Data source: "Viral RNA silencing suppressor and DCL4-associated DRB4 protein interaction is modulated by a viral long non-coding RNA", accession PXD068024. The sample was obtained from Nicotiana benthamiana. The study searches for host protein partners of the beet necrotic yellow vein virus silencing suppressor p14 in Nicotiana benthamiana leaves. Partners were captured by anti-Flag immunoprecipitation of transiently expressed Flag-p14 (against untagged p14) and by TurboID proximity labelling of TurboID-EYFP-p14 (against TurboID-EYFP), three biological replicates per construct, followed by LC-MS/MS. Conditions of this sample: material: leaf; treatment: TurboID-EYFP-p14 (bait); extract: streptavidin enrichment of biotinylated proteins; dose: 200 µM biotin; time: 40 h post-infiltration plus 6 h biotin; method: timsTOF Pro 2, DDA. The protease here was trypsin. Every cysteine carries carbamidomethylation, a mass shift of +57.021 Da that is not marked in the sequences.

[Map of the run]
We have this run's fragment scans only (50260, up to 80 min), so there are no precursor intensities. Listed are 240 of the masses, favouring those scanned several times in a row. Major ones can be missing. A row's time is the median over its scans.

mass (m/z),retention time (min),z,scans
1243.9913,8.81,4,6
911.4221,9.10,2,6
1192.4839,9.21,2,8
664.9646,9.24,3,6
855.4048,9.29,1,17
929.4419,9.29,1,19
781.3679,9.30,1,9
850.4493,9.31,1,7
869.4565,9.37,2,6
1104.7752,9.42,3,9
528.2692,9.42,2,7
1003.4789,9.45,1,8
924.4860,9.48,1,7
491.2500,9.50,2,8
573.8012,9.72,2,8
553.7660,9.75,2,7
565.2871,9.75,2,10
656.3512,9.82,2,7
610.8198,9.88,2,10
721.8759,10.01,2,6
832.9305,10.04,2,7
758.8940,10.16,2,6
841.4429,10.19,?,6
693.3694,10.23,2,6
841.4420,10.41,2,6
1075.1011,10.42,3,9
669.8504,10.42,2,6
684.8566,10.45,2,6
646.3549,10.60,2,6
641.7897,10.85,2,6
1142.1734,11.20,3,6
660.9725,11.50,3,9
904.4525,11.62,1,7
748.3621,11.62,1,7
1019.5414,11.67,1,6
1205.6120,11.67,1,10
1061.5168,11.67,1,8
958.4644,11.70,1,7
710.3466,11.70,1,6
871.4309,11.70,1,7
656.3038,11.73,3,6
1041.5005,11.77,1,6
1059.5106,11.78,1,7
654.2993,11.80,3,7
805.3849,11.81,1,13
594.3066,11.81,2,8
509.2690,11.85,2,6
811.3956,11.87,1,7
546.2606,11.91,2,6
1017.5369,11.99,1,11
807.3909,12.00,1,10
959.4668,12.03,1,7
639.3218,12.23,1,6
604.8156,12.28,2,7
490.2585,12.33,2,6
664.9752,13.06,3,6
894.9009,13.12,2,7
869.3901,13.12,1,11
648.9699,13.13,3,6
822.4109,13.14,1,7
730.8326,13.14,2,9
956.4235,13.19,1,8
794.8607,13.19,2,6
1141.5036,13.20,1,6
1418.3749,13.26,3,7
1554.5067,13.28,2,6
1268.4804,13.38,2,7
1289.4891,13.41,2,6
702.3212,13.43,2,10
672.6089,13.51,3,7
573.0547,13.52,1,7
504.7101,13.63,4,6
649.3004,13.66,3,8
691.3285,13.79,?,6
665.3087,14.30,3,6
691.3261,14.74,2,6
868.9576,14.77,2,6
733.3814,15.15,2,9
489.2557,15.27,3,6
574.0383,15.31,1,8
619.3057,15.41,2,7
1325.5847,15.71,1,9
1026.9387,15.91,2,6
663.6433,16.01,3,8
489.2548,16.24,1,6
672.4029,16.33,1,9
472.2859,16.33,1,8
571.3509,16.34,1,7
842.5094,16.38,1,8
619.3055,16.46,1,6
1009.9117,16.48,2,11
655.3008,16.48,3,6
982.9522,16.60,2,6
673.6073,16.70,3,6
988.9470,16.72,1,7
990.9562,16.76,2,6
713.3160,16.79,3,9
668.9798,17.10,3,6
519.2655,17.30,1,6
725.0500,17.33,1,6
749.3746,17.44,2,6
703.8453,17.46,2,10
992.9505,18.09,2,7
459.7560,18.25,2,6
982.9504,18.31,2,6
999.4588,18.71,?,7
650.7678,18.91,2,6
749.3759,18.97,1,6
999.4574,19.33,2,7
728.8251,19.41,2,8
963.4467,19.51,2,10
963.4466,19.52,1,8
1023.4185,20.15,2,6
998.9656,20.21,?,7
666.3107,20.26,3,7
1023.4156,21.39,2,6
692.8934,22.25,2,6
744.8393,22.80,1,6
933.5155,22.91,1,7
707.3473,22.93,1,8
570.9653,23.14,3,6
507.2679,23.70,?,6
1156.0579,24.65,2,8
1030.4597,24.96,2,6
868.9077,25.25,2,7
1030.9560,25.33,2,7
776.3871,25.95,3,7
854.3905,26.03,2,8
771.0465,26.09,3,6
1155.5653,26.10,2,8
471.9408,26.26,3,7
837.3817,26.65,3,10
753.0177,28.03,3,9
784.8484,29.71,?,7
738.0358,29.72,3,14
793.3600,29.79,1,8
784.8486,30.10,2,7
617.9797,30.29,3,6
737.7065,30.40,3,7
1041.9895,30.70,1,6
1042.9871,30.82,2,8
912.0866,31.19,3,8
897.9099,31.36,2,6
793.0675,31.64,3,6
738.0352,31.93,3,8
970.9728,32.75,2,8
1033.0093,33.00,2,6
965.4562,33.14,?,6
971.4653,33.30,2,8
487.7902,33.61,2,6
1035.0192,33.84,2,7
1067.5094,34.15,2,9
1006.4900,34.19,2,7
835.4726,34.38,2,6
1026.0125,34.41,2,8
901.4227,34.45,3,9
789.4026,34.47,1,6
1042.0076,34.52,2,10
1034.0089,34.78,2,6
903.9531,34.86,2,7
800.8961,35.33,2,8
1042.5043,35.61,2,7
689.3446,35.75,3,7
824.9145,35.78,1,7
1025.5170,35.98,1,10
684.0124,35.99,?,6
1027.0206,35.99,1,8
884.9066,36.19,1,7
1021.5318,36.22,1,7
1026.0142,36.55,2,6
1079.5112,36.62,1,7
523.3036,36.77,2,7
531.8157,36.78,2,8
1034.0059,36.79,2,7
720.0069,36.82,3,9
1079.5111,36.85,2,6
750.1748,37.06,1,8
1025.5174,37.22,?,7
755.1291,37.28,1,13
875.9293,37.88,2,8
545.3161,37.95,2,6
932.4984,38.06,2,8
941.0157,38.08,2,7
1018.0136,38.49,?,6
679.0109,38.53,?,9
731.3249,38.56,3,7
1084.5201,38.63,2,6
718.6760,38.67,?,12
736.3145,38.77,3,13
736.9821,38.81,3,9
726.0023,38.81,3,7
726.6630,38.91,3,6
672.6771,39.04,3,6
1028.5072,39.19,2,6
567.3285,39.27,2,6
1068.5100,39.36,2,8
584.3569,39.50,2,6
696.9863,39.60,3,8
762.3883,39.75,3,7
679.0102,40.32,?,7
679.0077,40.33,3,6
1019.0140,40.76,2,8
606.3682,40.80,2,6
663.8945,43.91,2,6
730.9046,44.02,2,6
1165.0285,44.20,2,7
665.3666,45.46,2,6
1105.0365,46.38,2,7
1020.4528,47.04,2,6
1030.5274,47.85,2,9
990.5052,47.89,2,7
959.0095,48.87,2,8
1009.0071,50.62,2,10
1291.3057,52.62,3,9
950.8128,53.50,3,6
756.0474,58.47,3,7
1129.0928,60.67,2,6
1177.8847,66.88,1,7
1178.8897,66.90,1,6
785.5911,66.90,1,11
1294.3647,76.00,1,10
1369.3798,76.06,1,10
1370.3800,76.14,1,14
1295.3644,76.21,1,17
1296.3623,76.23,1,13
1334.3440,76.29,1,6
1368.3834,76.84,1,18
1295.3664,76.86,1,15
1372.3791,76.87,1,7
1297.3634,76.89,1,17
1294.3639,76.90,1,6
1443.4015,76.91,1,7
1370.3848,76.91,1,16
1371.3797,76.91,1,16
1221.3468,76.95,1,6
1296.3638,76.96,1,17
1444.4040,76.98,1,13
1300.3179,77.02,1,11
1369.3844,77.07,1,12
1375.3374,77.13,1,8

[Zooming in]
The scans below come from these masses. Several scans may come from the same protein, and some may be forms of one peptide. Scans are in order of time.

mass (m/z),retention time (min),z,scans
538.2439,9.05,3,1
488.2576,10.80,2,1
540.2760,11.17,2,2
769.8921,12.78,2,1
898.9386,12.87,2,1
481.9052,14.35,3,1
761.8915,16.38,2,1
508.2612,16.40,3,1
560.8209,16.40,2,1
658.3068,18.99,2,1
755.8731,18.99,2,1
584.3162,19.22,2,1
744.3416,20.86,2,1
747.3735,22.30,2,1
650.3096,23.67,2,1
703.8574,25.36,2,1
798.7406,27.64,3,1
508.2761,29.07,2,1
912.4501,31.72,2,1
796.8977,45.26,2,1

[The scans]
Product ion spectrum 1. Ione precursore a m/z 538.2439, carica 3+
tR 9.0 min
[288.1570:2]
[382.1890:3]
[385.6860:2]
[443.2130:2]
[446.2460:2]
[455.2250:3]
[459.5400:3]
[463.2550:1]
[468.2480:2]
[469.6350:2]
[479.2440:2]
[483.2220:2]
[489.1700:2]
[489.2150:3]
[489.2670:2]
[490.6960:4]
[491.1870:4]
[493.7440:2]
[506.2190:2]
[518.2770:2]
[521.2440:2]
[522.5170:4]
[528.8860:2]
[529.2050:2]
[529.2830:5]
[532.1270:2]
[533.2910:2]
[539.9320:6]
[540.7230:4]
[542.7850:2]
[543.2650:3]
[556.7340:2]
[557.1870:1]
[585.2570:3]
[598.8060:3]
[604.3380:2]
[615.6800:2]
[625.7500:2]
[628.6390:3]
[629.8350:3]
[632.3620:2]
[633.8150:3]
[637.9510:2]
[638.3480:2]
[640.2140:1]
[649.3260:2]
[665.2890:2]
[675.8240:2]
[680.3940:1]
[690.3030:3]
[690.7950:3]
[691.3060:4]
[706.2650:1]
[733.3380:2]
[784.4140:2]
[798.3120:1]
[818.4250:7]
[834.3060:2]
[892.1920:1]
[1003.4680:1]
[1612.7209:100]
Possible peptides:
#1 FHEDEHGEVVAESK: fairly confident, 90%
Annotation: 533.29 (y5); 632.36 (y6); 818.43 (y8); 733.34 (y13++); 529.21 (b4); 491.19 (b8++); 540.72 (b9++); 690.30 (b12++); 834.31 (b7-H2O); 1612.72 (p)

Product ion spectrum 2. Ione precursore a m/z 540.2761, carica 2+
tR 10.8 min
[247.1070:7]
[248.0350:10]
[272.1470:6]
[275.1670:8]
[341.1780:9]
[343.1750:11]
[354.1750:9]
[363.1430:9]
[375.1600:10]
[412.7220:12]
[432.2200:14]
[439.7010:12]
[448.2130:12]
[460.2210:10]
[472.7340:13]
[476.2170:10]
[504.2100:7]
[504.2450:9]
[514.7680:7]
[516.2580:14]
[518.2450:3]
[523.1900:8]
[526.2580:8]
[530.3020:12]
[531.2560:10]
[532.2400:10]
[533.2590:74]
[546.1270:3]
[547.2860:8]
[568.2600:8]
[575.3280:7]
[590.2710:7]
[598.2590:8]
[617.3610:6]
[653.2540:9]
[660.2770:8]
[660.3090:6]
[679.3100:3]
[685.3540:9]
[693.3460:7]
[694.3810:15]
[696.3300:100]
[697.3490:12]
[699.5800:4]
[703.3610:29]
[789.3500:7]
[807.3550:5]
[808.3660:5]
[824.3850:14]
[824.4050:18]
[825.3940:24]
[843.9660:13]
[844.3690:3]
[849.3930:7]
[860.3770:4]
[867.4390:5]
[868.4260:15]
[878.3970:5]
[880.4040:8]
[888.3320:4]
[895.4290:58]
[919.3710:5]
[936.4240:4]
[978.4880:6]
Possible peptides:
#1 AIAQYTADAR: confident, 99%
Annotation: 432.22 (y4); 533.26 (y5); 696.33 (y6); 824.39 (y7); 895.43 (y8); 448.21 (y8++); 547.29 (b5); 343.18 (y3-H2O); 679.31 (y6-NH3); 807.36 (y7-NH3); 878.40 (y8-NH3); 439.70 (y8-NH3++)

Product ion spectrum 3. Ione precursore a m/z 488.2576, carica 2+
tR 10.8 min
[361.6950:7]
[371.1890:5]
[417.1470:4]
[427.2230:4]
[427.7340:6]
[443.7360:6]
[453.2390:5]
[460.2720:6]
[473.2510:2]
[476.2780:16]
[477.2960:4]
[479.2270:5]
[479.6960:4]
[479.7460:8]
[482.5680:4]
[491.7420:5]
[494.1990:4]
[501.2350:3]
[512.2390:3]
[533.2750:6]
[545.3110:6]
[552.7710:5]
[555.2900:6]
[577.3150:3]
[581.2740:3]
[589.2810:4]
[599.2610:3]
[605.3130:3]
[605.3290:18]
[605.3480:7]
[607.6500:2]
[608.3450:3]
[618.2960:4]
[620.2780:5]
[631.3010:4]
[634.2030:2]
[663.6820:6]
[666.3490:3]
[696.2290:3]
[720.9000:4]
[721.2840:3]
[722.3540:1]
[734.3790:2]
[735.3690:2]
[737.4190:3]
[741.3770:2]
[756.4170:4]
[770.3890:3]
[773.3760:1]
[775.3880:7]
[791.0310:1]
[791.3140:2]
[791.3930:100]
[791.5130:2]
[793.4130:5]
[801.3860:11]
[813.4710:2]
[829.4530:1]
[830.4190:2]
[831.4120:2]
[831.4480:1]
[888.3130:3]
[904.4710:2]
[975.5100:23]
Possible peptides:
#1 AIGEETISR: confident, 99%
Annotation: 476.28 (y4); 605.33 (y5); 734.38 (y6); 791.39 (y7); 904.47 (y8); 371.19 (b4); 801.39 (b8); 773.38 (y7-H2O); 443.74 (y8-H2O++); 479.75 (p-NH3++); 975.51 (p)

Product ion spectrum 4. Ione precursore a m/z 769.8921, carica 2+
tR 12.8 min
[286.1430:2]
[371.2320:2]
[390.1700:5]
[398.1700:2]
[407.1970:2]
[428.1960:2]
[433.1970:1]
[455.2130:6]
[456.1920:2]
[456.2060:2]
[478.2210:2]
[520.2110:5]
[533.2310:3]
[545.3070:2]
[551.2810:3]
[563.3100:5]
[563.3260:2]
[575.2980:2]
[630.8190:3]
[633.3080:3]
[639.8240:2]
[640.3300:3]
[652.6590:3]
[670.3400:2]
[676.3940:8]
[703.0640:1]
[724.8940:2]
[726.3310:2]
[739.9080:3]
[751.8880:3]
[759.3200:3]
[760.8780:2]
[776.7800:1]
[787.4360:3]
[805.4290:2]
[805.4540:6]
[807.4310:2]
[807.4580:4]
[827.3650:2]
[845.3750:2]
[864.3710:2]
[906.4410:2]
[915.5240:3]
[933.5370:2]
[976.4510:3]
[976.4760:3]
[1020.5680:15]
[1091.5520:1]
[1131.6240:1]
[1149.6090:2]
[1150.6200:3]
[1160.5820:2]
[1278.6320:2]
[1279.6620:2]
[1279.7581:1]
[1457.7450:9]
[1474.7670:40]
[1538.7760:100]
Possible peptides:
#1 M[+15.9949]LEESKELISSTR: confident, 99%
Annotation: 563.31 (y5); 676.39 (y6); 805.43 (y7); 933.54 (y8); 1020.57 (y9); 1149.61 (y10); 575.30 (y10++); 1278.63 (y11); 639.82 (y11++); 390.17 (b3); 976.48 (b8); 433.20 (y4-NH3); 545.31 (y5-H2O); 787.44 (y7-H2O); 915.52 (y8-H2O); 630.82 (y11-H2O++); 455.21 (b4-CH4SO); 670.34 (b6-CH4SO); 845.38 (b7-H2O); 760.88 (p-H2O++); 640.33 (y11++ isotope)

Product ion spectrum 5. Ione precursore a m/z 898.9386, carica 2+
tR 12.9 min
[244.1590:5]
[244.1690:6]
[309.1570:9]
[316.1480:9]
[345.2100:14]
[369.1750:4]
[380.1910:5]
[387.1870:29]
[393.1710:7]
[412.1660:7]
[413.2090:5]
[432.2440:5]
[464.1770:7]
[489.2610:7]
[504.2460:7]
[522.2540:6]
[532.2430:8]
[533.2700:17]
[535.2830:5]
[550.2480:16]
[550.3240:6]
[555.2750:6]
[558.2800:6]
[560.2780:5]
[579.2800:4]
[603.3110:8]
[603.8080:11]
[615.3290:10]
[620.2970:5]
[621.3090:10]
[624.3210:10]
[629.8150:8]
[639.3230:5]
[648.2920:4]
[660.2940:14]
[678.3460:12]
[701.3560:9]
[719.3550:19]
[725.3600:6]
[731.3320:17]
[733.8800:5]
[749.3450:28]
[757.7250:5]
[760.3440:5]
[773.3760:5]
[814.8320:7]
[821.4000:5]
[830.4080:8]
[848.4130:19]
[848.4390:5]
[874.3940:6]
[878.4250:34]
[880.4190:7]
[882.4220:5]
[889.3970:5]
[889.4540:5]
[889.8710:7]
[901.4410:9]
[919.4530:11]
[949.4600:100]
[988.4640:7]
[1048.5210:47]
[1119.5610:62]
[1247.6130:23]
Possible peptides:
#1 ESVAYQAVASNTSGSTPK: confident, 99%
Annotation: 244.17 (y2); 345.21 (y3); 432.24 (y4); 489.26 (y5); 878.43 (y9); 949.46 (y10); 1048.52 (y11); 1119.56 (y12); 560.28 (y12++); 1247.61 (y13); 624.32 (y13++); 316.15 (b3); 387.19 (b4); 550.25 (b5); 749.35 (b7); 848.41 (b8); 919.45 (b9); 558.28 (y6-H2O); 773.38 (y8-H2O); 369.18 (b4-H2O); 532.24 (b5-H2O); 660.29 (b6-H2O); 731.33 (b7-H2O); 830.41 (b8-H2O); 901.44 (b9-H2O); 988.46 (b10-H2O); 522.25 (a5)

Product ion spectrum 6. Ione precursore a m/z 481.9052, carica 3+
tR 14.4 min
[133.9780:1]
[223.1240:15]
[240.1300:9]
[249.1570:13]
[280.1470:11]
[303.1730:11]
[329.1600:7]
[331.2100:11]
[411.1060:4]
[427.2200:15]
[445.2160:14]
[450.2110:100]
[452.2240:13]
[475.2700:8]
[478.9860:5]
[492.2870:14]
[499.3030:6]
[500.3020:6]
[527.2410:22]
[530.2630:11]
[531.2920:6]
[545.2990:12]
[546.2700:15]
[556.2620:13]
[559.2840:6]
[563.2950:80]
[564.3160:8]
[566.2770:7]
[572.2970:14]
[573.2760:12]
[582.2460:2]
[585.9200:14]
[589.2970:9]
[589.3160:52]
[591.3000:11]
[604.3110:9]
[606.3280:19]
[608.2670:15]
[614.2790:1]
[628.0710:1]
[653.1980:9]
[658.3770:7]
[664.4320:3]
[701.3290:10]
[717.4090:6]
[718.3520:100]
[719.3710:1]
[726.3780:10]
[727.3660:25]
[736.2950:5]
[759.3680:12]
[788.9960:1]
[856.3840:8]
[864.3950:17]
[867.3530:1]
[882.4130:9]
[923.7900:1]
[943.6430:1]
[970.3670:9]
Possible peptides:
#1 KQAFNEYLM[+15.9949]QR: confident, 99%
Annotation: 303.17 (y2); 450.21 (y3); 563.30 (y4); 475.27 (b4); 589.32 (b5); 718.35 (b6); 546.27 (y4-NH3); 240.13 (b2-NH3); 701.33 (b6-NH3); 864.40 (b7-NH3)

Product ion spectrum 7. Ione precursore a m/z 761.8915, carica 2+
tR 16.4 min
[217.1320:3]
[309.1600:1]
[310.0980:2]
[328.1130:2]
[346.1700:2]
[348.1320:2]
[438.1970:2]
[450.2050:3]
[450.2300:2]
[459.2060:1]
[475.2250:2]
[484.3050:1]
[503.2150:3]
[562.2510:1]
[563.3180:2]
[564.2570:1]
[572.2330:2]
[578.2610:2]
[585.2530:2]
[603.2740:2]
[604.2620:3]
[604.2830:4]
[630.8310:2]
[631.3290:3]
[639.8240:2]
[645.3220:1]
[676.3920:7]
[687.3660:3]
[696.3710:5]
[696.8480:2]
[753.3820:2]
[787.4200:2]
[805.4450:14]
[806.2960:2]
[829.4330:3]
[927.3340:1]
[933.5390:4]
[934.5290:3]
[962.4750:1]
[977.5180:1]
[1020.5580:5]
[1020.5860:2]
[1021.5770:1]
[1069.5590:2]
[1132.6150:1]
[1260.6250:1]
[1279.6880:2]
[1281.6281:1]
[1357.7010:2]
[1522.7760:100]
Compared with scan 4, this peptide measures about 16.00 Da lighter. Recurring here: that scan's y5, y6, y7, y8, y9 and y11++.
Possible peptides:
#1 MLEESKELISSTR: confident, 99%
Annotation: 450.23 (y4); 563.32 (y5); 676.39 (y6); 805.45 (y7); 933.54 (y8); 1020.56 (y9); 639.82 (y11++); 696.37 (y12++); 503.22 (b4); 346.17 (y3-NH3); 787.42 (y7-H2O); 1260.63 (y11-H2O); 630.83 (y11-H2O++); 631.33 (y11-NH3++); 687.37 (y12-H2O++); 572.23 (b5-H2O); 753.38 (p-NH3++); 1522.78 (p); 459.21 (internal-LEES)

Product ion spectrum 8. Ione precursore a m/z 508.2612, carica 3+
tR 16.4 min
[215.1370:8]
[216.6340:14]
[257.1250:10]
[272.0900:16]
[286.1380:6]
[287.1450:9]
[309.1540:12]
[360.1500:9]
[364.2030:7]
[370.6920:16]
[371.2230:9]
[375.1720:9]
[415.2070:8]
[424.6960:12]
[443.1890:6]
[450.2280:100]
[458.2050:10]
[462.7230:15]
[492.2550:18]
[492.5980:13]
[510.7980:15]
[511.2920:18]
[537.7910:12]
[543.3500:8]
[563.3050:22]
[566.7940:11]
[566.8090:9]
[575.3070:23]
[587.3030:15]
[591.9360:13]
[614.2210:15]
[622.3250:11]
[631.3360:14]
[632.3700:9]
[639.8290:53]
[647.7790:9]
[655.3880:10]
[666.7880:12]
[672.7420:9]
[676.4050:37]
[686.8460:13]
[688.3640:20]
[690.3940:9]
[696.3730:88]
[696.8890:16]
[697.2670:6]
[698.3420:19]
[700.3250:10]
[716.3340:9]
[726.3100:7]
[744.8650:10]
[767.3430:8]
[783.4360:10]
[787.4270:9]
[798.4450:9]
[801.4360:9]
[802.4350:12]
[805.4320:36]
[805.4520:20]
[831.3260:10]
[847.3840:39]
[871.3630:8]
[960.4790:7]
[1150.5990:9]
The same neutral mass as scan 7, at another charge and at about the same time. Recurring here: scan 7's y4, y5, y6, y7, y11++ and y12++.
Possible peptides:
#1 MLEESKELISSTR: confident, 99%
Annotation: 450.23 (y4); 563.31 (y5); 676.41 (y6); 805.43 (y7); 510.80 (y9++); 575.31 (y10++); 639.83 (y11++); 696.37 (y12++); 847.38 (b7); 960.48 (b8); 787.43 (y7-H2O); 566.79 (y10-NH3++); 700.33 (b6-H2O)

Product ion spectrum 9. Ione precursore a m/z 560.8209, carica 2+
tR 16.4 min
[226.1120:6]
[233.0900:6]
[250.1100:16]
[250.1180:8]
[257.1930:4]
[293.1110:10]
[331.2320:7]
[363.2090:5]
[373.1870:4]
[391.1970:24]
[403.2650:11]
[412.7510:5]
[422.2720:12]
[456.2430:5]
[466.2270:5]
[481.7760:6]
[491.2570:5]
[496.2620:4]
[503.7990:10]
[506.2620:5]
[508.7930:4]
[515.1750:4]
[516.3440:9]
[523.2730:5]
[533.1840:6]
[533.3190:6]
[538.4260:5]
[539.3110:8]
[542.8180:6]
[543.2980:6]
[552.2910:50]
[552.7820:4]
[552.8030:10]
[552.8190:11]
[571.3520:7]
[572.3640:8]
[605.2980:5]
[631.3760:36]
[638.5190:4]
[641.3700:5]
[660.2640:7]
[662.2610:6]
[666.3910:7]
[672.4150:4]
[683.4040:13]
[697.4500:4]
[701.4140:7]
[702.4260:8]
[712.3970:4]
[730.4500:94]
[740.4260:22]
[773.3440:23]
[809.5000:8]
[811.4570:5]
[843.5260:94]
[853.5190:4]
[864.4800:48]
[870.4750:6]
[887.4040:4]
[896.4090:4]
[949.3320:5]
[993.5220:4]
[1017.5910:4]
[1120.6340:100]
Possible peptides:
#1 NYLVDLQKK: confident, 99%
Annotation: 403.27 (y3); 516.34 (y4); 631.38 (y5); 730.45 (y6); 843.53 (y7); 422.27 (y7++); 503.80 (y8++); 391.20 (b3); 605.30 (b5); 373.19 (b3-H2O); 250.12 (a2); 1120.63 (p); 456.24 (internal-VDLQ)
Likely co-fragmented peptide: QEYEQLIAK (2+), giving 331.23 (y3); 701.41 (y6); 864.48 (y7); 993.52 (y8)

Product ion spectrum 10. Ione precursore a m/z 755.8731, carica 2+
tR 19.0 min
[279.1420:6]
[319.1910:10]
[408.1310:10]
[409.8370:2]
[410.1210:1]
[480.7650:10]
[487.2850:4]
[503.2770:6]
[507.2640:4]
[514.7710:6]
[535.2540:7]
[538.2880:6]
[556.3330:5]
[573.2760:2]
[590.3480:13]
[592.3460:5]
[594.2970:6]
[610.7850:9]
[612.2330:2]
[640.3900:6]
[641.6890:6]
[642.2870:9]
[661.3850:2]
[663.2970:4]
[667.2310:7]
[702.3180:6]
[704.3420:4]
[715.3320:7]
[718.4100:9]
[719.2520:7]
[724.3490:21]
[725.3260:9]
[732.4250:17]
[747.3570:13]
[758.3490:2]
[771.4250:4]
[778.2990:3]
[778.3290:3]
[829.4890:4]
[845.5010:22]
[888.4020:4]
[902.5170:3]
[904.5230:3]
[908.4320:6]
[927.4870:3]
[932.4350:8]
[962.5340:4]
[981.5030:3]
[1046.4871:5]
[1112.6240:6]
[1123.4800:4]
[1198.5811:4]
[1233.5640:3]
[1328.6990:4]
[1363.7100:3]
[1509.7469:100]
Possible peptides:
#1 M[+15.9949]MEEQIAAGTLTAK isolated at M+1: tentative, 55%
#2 MM[+15.9949]EEQIAAGTLTAK isolated at M+1: doubtful, 35%
Same sequence; the site is what is uncertain.
Annotation, taking the likeliest candidate: 590.35 (y6); 661.39 (y7); 732.43 (y8); 845.50 (y9); 487.29 (y10++); 408.13 (b3); 778.30 (b6)

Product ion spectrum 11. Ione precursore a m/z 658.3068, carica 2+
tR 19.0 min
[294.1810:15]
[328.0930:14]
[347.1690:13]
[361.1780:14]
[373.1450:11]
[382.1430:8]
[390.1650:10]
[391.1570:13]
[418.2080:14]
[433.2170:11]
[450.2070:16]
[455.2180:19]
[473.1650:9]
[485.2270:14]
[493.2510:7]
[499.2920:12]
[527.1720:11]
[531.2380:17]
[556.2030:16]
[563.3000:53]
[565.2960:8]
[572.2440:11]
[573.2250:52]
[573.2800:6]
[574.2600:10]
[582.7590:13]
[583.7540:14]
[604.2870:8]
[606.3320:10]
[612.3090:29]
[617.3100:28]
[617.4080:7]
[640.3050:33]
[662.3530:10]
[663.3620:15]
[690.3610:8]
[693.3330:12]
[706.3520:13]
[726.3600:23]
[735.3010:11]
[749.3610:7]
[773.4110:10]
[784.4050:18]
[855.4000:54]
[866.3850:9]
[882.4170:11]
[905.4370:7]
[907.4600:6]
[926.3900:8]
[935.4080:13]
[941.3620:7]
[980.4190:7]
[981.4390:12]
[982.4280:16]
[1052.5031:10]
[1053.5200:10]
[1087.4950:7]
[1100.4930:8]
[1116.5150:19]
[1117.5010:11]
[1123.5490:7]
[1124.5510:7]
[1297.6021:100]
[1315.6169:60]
Against scan 6, this peptide measures about 128.09 Da lighter. Recurring here: that scan's y3 and y4. Shifted by that mass: that scan's b4 to 347.17 (b3 here).
Possible peptides:
#1 QAFNEYLM[+15.9949]QR: confident, 99%
Annotation: 450.21 (y3); 563.30 (y4); 726.36 (y5); 855.40 (y6); 485.23 (y7++); 1116.52 (y8); 347.17 (b3); 1123.55 (y9-CH4SO); 572.24 (b5-H2O); 573.23 (b5-NH3); 735.30 (b6-H2O); 1315.62 (p); 1124.55 (y9-CH4SO isotope)

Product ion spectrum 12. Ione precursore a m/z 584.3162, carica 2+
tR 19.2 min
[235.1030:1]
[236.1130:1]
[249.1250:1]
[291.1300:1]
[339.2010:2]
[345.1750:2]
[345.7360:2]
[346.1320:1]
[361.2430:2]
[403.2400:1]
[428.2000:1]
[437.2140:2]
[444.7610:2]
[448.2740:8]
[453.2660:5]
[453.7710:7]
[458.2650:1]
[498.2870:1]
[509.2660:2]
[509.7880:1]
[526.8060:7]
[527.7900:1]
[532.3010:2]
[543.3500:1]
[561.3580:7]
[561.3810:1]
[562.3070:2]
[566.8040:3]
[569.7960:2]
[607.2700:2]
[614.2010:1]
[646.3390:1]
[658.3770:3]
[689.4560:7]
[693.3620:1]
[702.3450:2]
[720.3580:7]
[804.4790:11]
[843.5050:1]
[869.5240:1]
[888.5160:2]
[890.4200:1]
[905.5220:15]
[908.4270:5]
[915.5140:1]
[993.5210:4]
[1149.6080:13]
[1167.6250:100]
Possible peptides:
#1 DFTDKLSTIK: confident, 99%
Annotation: 361.24 (y3); 448.27 (y4); 561.36 (y5); 689.46 (y6); 804.48 (y7); 905.52 (y8); 453.27 (y8++); 526.81 (y9++); 607.27 (b5); 720.36 (b6); 908.43 (b8); 543.35 (y5-H2O); 702.35 (b6-H2O); 890.42 (b8-H2O); 1167.63 (p); 345.18 (internal-TDK)

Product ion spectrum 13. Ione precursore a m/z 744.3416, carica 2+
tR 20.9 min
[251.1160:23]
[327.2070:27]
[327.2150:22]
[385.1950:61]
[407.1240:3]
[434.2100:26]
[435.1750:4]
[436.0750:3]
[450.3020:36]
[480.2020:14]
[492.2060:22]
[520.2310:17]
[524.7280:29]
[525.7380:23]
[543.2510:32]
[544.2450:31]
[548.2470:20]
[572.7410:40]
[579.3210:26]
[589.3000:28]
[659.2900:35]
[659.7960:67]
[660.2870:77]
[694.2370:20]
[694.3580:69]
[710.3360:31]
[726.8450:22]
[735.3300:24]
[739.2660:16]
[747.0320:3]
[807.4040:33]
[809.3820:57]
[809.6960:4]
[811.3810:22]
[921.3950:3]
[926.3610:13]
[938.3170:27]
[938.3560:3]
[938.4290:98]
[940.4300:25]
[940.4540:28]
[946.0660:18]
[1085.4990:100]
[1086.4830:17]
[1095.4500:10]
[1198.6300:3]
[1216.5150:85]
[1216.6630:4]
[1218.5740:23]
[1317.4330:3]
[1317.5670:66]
Possible peptides:
#1 AVTMFEDDERFK: confident, 99%
Annotation: 579.32 (y4); 694.36 (y5); 809.38 (y6); 938.43 (y7); 1085.50 (y8); 543.25 (y8++); 1216.52 (y9); 1317.57 (y10); 659.29 (y10++); 921.40 (y7-NH3); 385.20 (b4-H2O); 735.33 (p-H2O++); 548.25 (internal-DERF)

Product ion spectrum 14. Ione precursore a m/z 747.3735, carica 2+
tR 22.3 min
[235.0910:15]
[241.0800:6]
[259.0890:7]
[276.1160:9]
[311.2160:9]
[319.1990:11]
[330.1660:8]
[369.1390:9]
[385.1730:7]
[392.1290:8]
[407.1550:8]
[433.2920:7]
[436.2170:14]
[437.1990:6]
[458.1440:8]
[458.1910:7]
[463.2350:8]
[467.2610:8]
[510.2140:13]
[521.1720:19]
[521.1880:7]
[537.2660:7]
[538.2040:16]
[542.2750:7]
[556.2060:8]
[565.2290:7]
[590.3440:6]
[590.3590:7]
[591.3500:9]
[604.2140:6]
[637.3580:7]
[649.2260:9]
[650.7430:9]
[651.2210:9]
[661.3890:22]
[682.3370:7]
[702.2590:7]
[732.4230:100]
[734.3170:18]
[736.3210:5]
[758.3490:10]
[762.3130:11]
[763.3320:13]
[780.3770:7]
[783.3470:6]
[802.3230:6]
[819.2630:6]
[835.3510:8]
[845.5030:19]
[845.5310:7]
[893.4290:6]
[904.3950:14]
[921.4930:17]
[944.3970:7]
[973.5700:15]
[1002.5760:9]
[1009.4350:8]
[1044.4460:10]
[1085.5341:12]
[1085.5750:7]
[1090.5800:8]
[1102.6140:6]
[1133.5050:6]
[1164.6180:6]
Possible peptides:
#1 MMEEQIAAGTLTAK: confident, 99%
Annotation: 319.20 (y3); 590.34 (y6); 661.39 (y7); 732.42 (y8); 845.50 (y9); 973.57 (y10); 1102.61 (y11); 392.13 (b3); 521.17 (b4); 649.23 (b5); 762.31 (b6); 904.40 (b8); 1085.58 (y11-NH3); 944.40 (b9-NH3); 1044.45 (b10-H2O); 235.09 (a2); 734.32 (a6)

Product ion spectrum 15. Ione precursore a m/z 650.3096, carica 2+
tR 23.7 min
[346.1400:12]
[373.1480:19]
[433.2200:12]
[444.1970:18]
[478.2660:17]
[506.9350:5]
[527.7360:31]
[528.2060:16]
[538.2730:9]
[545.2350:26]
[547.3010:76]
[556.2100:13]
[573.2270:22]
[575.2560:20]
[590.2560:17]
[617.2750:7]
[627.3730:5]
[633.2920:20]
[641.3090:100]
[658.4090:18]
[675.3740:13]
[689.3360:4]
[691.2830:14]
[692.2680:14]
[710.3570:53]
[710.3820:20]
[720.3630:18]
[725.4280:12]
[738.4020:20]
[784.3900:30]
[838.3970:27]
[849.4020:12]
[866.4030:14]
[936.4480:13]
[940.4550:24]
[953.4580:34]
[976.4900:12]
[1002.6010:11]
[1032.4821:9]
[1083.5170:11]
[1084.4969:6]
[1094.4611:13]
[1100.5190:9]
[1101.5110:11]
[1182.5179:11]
Possible peptides:
#1 QAFNEYLMQR: confident, 99%
Annotation: 547.30 (y4); 953.46 (y7); 1100.52 (y8); 590.26 (b5); 866.40 (b7); 573.23 (b5-NH3); 641.31 (p-H2O++)

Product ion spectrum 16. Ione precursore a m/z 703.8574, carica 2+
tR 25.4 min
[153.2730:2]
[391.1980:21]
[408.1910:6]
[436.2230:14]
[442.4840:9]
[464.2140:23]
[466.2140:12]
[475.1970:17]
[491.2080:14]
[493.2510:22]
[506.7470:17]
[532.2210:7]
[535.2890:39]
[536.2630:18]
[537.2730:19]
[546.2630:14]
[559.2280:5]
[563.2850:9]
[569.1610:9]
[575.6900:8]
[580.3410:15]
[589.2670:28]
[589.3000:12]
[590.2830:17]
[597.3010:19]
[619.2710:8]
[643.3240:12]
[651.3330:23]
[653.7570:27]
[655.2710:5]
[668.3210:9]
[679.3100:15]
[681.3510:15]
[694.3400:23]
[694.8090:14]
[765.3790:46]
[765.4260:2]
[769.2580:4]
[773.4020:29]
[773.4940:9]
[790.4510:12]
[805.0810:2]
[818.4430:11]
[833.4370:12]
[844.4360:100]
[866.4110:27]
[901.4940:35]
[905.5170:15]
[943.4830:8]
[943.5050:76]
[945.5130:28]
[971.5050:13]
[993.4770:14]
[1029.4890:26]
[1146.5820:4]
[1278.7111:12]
Possible peptides:
#1 ATYQVAALPMDAR: fairly confident, 90%
Annotation: 773.40 (y7); 844.44 (y8); 943.51 (y9); 464.21 (b4); 563.29 (b5); 818.44 (b8); 475.20 (y4-NH3); 546.26 (b5-NH3); 436.22 (a4); 535.29 (a5); 790.45 (a8); 391.20 (internal-YQV)

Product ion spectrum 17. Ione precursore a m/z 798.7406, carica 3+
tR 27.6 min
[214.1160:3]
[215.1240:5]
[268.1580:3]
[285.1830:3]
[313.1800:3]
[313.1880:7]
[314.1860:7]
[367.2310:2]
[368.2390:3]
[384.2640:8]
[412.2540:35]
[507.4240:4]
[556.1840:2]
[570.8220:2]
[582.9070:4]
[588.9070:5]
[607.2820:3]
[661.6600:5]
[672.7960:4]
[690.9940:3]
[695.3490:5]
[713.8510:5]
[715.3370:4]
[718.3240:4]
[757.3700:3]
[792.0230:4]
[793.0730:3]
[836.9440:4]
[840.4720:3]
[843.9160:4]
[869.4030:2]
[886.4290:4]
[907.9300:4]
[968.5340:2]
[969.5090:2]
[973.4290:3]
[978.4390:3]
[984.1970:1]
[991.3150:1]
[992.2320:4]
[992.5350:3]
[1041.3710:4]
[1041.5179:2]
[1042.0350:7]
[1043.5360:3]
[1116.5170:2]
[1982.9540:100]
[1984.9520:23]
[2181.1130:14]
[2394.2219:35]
Possible peptides:
#1 VNVVPAEEKTTEEEPFLYATK: fairly confident, 90%
Annotation: 907.93 (y15++); 1982.95 (y17); 1041.52 (y18++); 2181.11 (y19); 214.12 (b2); 313.19 (b3); 412.25 (b4); 713.85 (b13++); 793.07 (p-NH3+++); 367.23 (internal-VVPA)

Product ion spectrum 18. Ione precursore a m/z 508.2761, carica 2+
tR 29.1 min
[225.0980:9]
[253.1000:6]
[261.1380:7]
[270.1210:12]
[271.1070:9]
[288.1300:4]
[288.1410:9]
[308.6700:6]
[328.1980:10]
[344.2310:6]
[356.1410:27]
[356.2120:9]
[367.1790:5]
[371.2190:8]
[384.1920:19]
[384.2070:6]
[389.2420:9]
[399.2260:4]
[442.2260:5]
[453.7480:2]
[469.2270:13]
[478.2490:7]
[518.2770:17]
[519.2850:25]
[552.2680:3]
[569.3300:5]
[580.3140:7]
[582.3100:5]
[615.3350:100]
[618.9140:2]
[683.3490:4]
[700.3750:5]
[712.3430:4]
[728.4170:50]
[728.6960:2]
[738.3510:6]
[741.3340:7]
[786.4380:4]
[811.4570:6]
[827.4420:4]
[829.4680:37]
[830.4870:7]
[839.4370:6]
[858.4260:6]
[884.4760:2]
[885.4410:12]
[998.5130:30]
Possible peptides:
#1 WTIPEELK: fairly confident, 95%
Annotation: 389.24 (y3); 518.28 (y4); 615.34 (y5); 728.42 (y6); 829.47 (y7); 288.13 (b2); 811.46 (y7-H2O); 270.12 (b2-H2O); 738.35 (b6-H2O); 469.23 (internal-IPEE)

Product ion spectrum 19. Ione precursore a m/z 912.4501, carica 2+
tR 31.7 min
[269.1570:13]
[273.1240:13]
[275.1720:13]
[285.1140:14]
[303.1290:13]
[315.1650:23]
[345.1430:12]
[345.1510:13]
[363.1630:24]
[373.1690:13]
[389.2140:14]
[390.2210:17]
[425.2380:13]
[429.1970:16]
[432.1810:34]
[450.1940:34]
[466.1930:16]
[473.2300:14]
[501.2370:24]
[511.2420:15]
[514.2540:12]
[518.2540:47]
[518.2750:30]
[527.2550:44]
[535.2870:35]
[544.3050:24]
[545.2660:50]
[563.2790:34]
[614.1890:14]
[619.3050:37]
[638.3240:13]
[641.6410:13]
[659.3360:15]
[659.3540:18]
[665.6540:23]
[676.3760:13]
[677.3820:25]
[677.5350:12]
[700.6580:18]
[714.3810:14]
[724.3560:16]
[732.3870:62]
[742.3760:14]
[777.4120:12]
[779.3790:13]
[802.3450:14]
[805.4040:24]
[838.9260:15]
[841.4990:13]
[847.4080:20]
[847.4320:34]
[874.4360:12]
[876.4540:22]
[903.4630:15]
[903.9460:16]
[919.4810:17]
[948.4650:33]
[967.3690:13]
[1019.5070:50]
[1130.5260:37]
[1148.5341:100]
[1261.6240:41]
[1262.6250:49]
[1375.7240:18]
Possible peptides:
#1 FTNSLLEATDLTENQK: confident, 99%
Annotation: 275.17 (y2); 389.21 (y3); 518.25 (y4); 619.31 (y5); 732.39 (y6); 847.41 (y7); 948.47 (y8); 1019.51 (y9); 1148.53 (y10); 1261.62 (y11); 838.93 (y15++); 363.16 (b3); 450.19 (b4); 563.28 (b5); 676.38 (b6); 805.40 (b7); 876.45 (b8); 501.24 (y4-NH3); 714.38 (y6-H2O); 1130.53 (y10-H2O); 779.38 (y14-H2O++); 345.15 (b3-H2O); 432.18 (b4-H2O); 545.27 (b5-H2O); 659.34 (b6-NH3); 535.29 (a5); 777.41 (a7); 903.46 (p-H2O++); 903.95 (p-NH3++); 303.13 (internal-TNS); 315.17 (internal-NSL); 1262.63 (y11 isotope)

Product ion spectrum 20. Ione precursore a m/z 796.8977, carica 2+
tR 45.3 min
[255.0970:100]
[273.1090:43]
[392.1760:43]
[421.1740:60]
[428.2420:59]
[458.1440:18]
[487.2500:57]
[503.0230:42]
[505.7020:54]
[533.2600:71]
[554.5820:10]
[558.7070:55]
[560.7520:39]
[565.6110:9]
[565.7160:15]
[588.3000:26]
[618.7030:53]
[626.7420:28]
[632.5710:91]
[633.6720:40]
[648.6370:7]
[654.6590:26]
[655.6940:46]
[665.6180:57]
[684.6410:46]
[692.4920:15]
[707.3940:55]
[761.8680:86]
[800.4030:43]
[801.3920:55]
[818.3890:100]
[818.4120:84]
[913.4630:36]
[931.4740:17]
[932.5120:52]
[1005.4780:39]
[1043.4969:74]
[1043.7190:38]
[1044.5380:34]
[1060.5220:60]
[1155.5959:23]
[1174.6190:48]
Possible peptides:
#1 [+42.0106]-TEFLELETQDAVR: fairly confident, 90%
Annotation: 588.30 (y5); 818.39 (y7); 931.47 (y8); 1060.52 (y9); 273.11 (b2); 533.26 (b4); 1005.48 (b8); 800.40 (y7-H2O); 913.46 (y8-H2O); 1043.50 (y9-NH3); 1155.60 (y10-H2O); 255.10 (b2-H2O); 392.18 (a3)

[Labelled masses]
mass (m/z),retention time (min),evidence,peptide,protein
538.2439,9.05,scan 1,FHEDEHGEVVAESK,PHYB
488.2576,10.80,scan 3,AIGEETISR,Pre-mRNA-processing protein 40A isoform X1 (A0A1U7VTP2)
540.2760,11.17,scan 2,AIAQYTADAR,PHYB
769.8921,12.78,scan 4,M[+15.9949]LEESKELISSTR,Pre-mRNA-processing protein 40A isoform X1 (A0A1U7VTP2)
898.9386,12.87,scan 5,ESVAYQAVASNTSGSTPK,Pre-mRNA-processing protein 40A isoform X1 (A0A1U7VTP2)
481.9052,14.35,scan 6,KQAFNEYLM[+15.9949]QR,Pre-mRNA-processing protein 40A isoform X1 (A0A1U7VTP2)
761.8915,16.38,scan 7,MLEESKELISSTR,Pre-mRNA-processing protein 40A isoform X1 (A0A1U7VTP2)
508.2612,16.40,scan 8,MLEESKELISSTR,Pre-mRNA-processing protein 40A isoform X1 (A0A1U7VTP2)
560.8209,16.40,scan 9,NYLVDLQKK,Pre-mRNA-processing protein 40A isoform X1 (A0A1U7VTP2)
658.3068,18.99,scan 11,QAFNEYLM[+15.9949]QR,Pre-mRNA-processing protein 40A isoform X1 (A0A1U7VTP2)
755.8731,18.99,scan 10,M[+15.9949]MEEQIAAGTLTAK isolated at M+1 (site uncertain),a variant or close relative of Pre-mRNA-processing protein 40A isoform X1 (A0A1U7VTP2)
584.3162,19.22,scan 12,DFTDKLSTIK,Pre-mRNA-processing protein 40A isoform X1 (A0A1U7VTP2)
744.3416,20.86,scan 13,AVTMFEDDERFK,Pre-mRNA-processing protein 40A isoform X1 (A0A1U7VTP2)
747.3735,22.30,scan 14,MMEEQIAAGTLTAK,a variant or close relative of Pre-mRNA-processing protein 40A isoform X1 (A0A1U7VTP2)
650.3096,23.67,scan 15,QAFNEYLMQR,Pre-mRNA-processing protein 40A isoform X1 (A0A1U7VTP2)
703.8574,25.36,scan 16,ATYQVAALPMDAR,Ribonuclease UK114 (A0A1U7VKW8)
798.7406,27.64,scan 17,VNVVPAEEKTTEEEPFLYATK,Pre-mRNA-processing protein 40A isoform X1 (A0A1U7VTP2)
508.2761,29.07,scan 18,WTIPEELK,Pre-mRNA-processing protein 40A isoform X1 (A0A1U7VTP2)
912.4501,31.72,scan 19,FTNSLLEATDLTENQK,PHYB
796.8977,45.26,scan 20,[+42.0106]-TEFLELETQDAVR,Protein transport protein SEC23 (A0A1U7YAT2)

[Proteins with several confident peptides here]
- Scans 1, 2 and 19: 3 peptides of Phytochrome B (PHYB, P29130, Nicotiana tabacum). These scans cover residues 37-46, 257-270 and 919-934 of its 1132 residues.
- Scans 3, 4, 5, 6, 7, 8, 9, 10, 11, 12, 13, 14, 15, 17 and 18: 11 peptides of Pre-mRNA-processing protein 40A isoform X1 (LOC104217271, A0A1U7VTP2, Nicotiana sylvestris) or of its close relatives.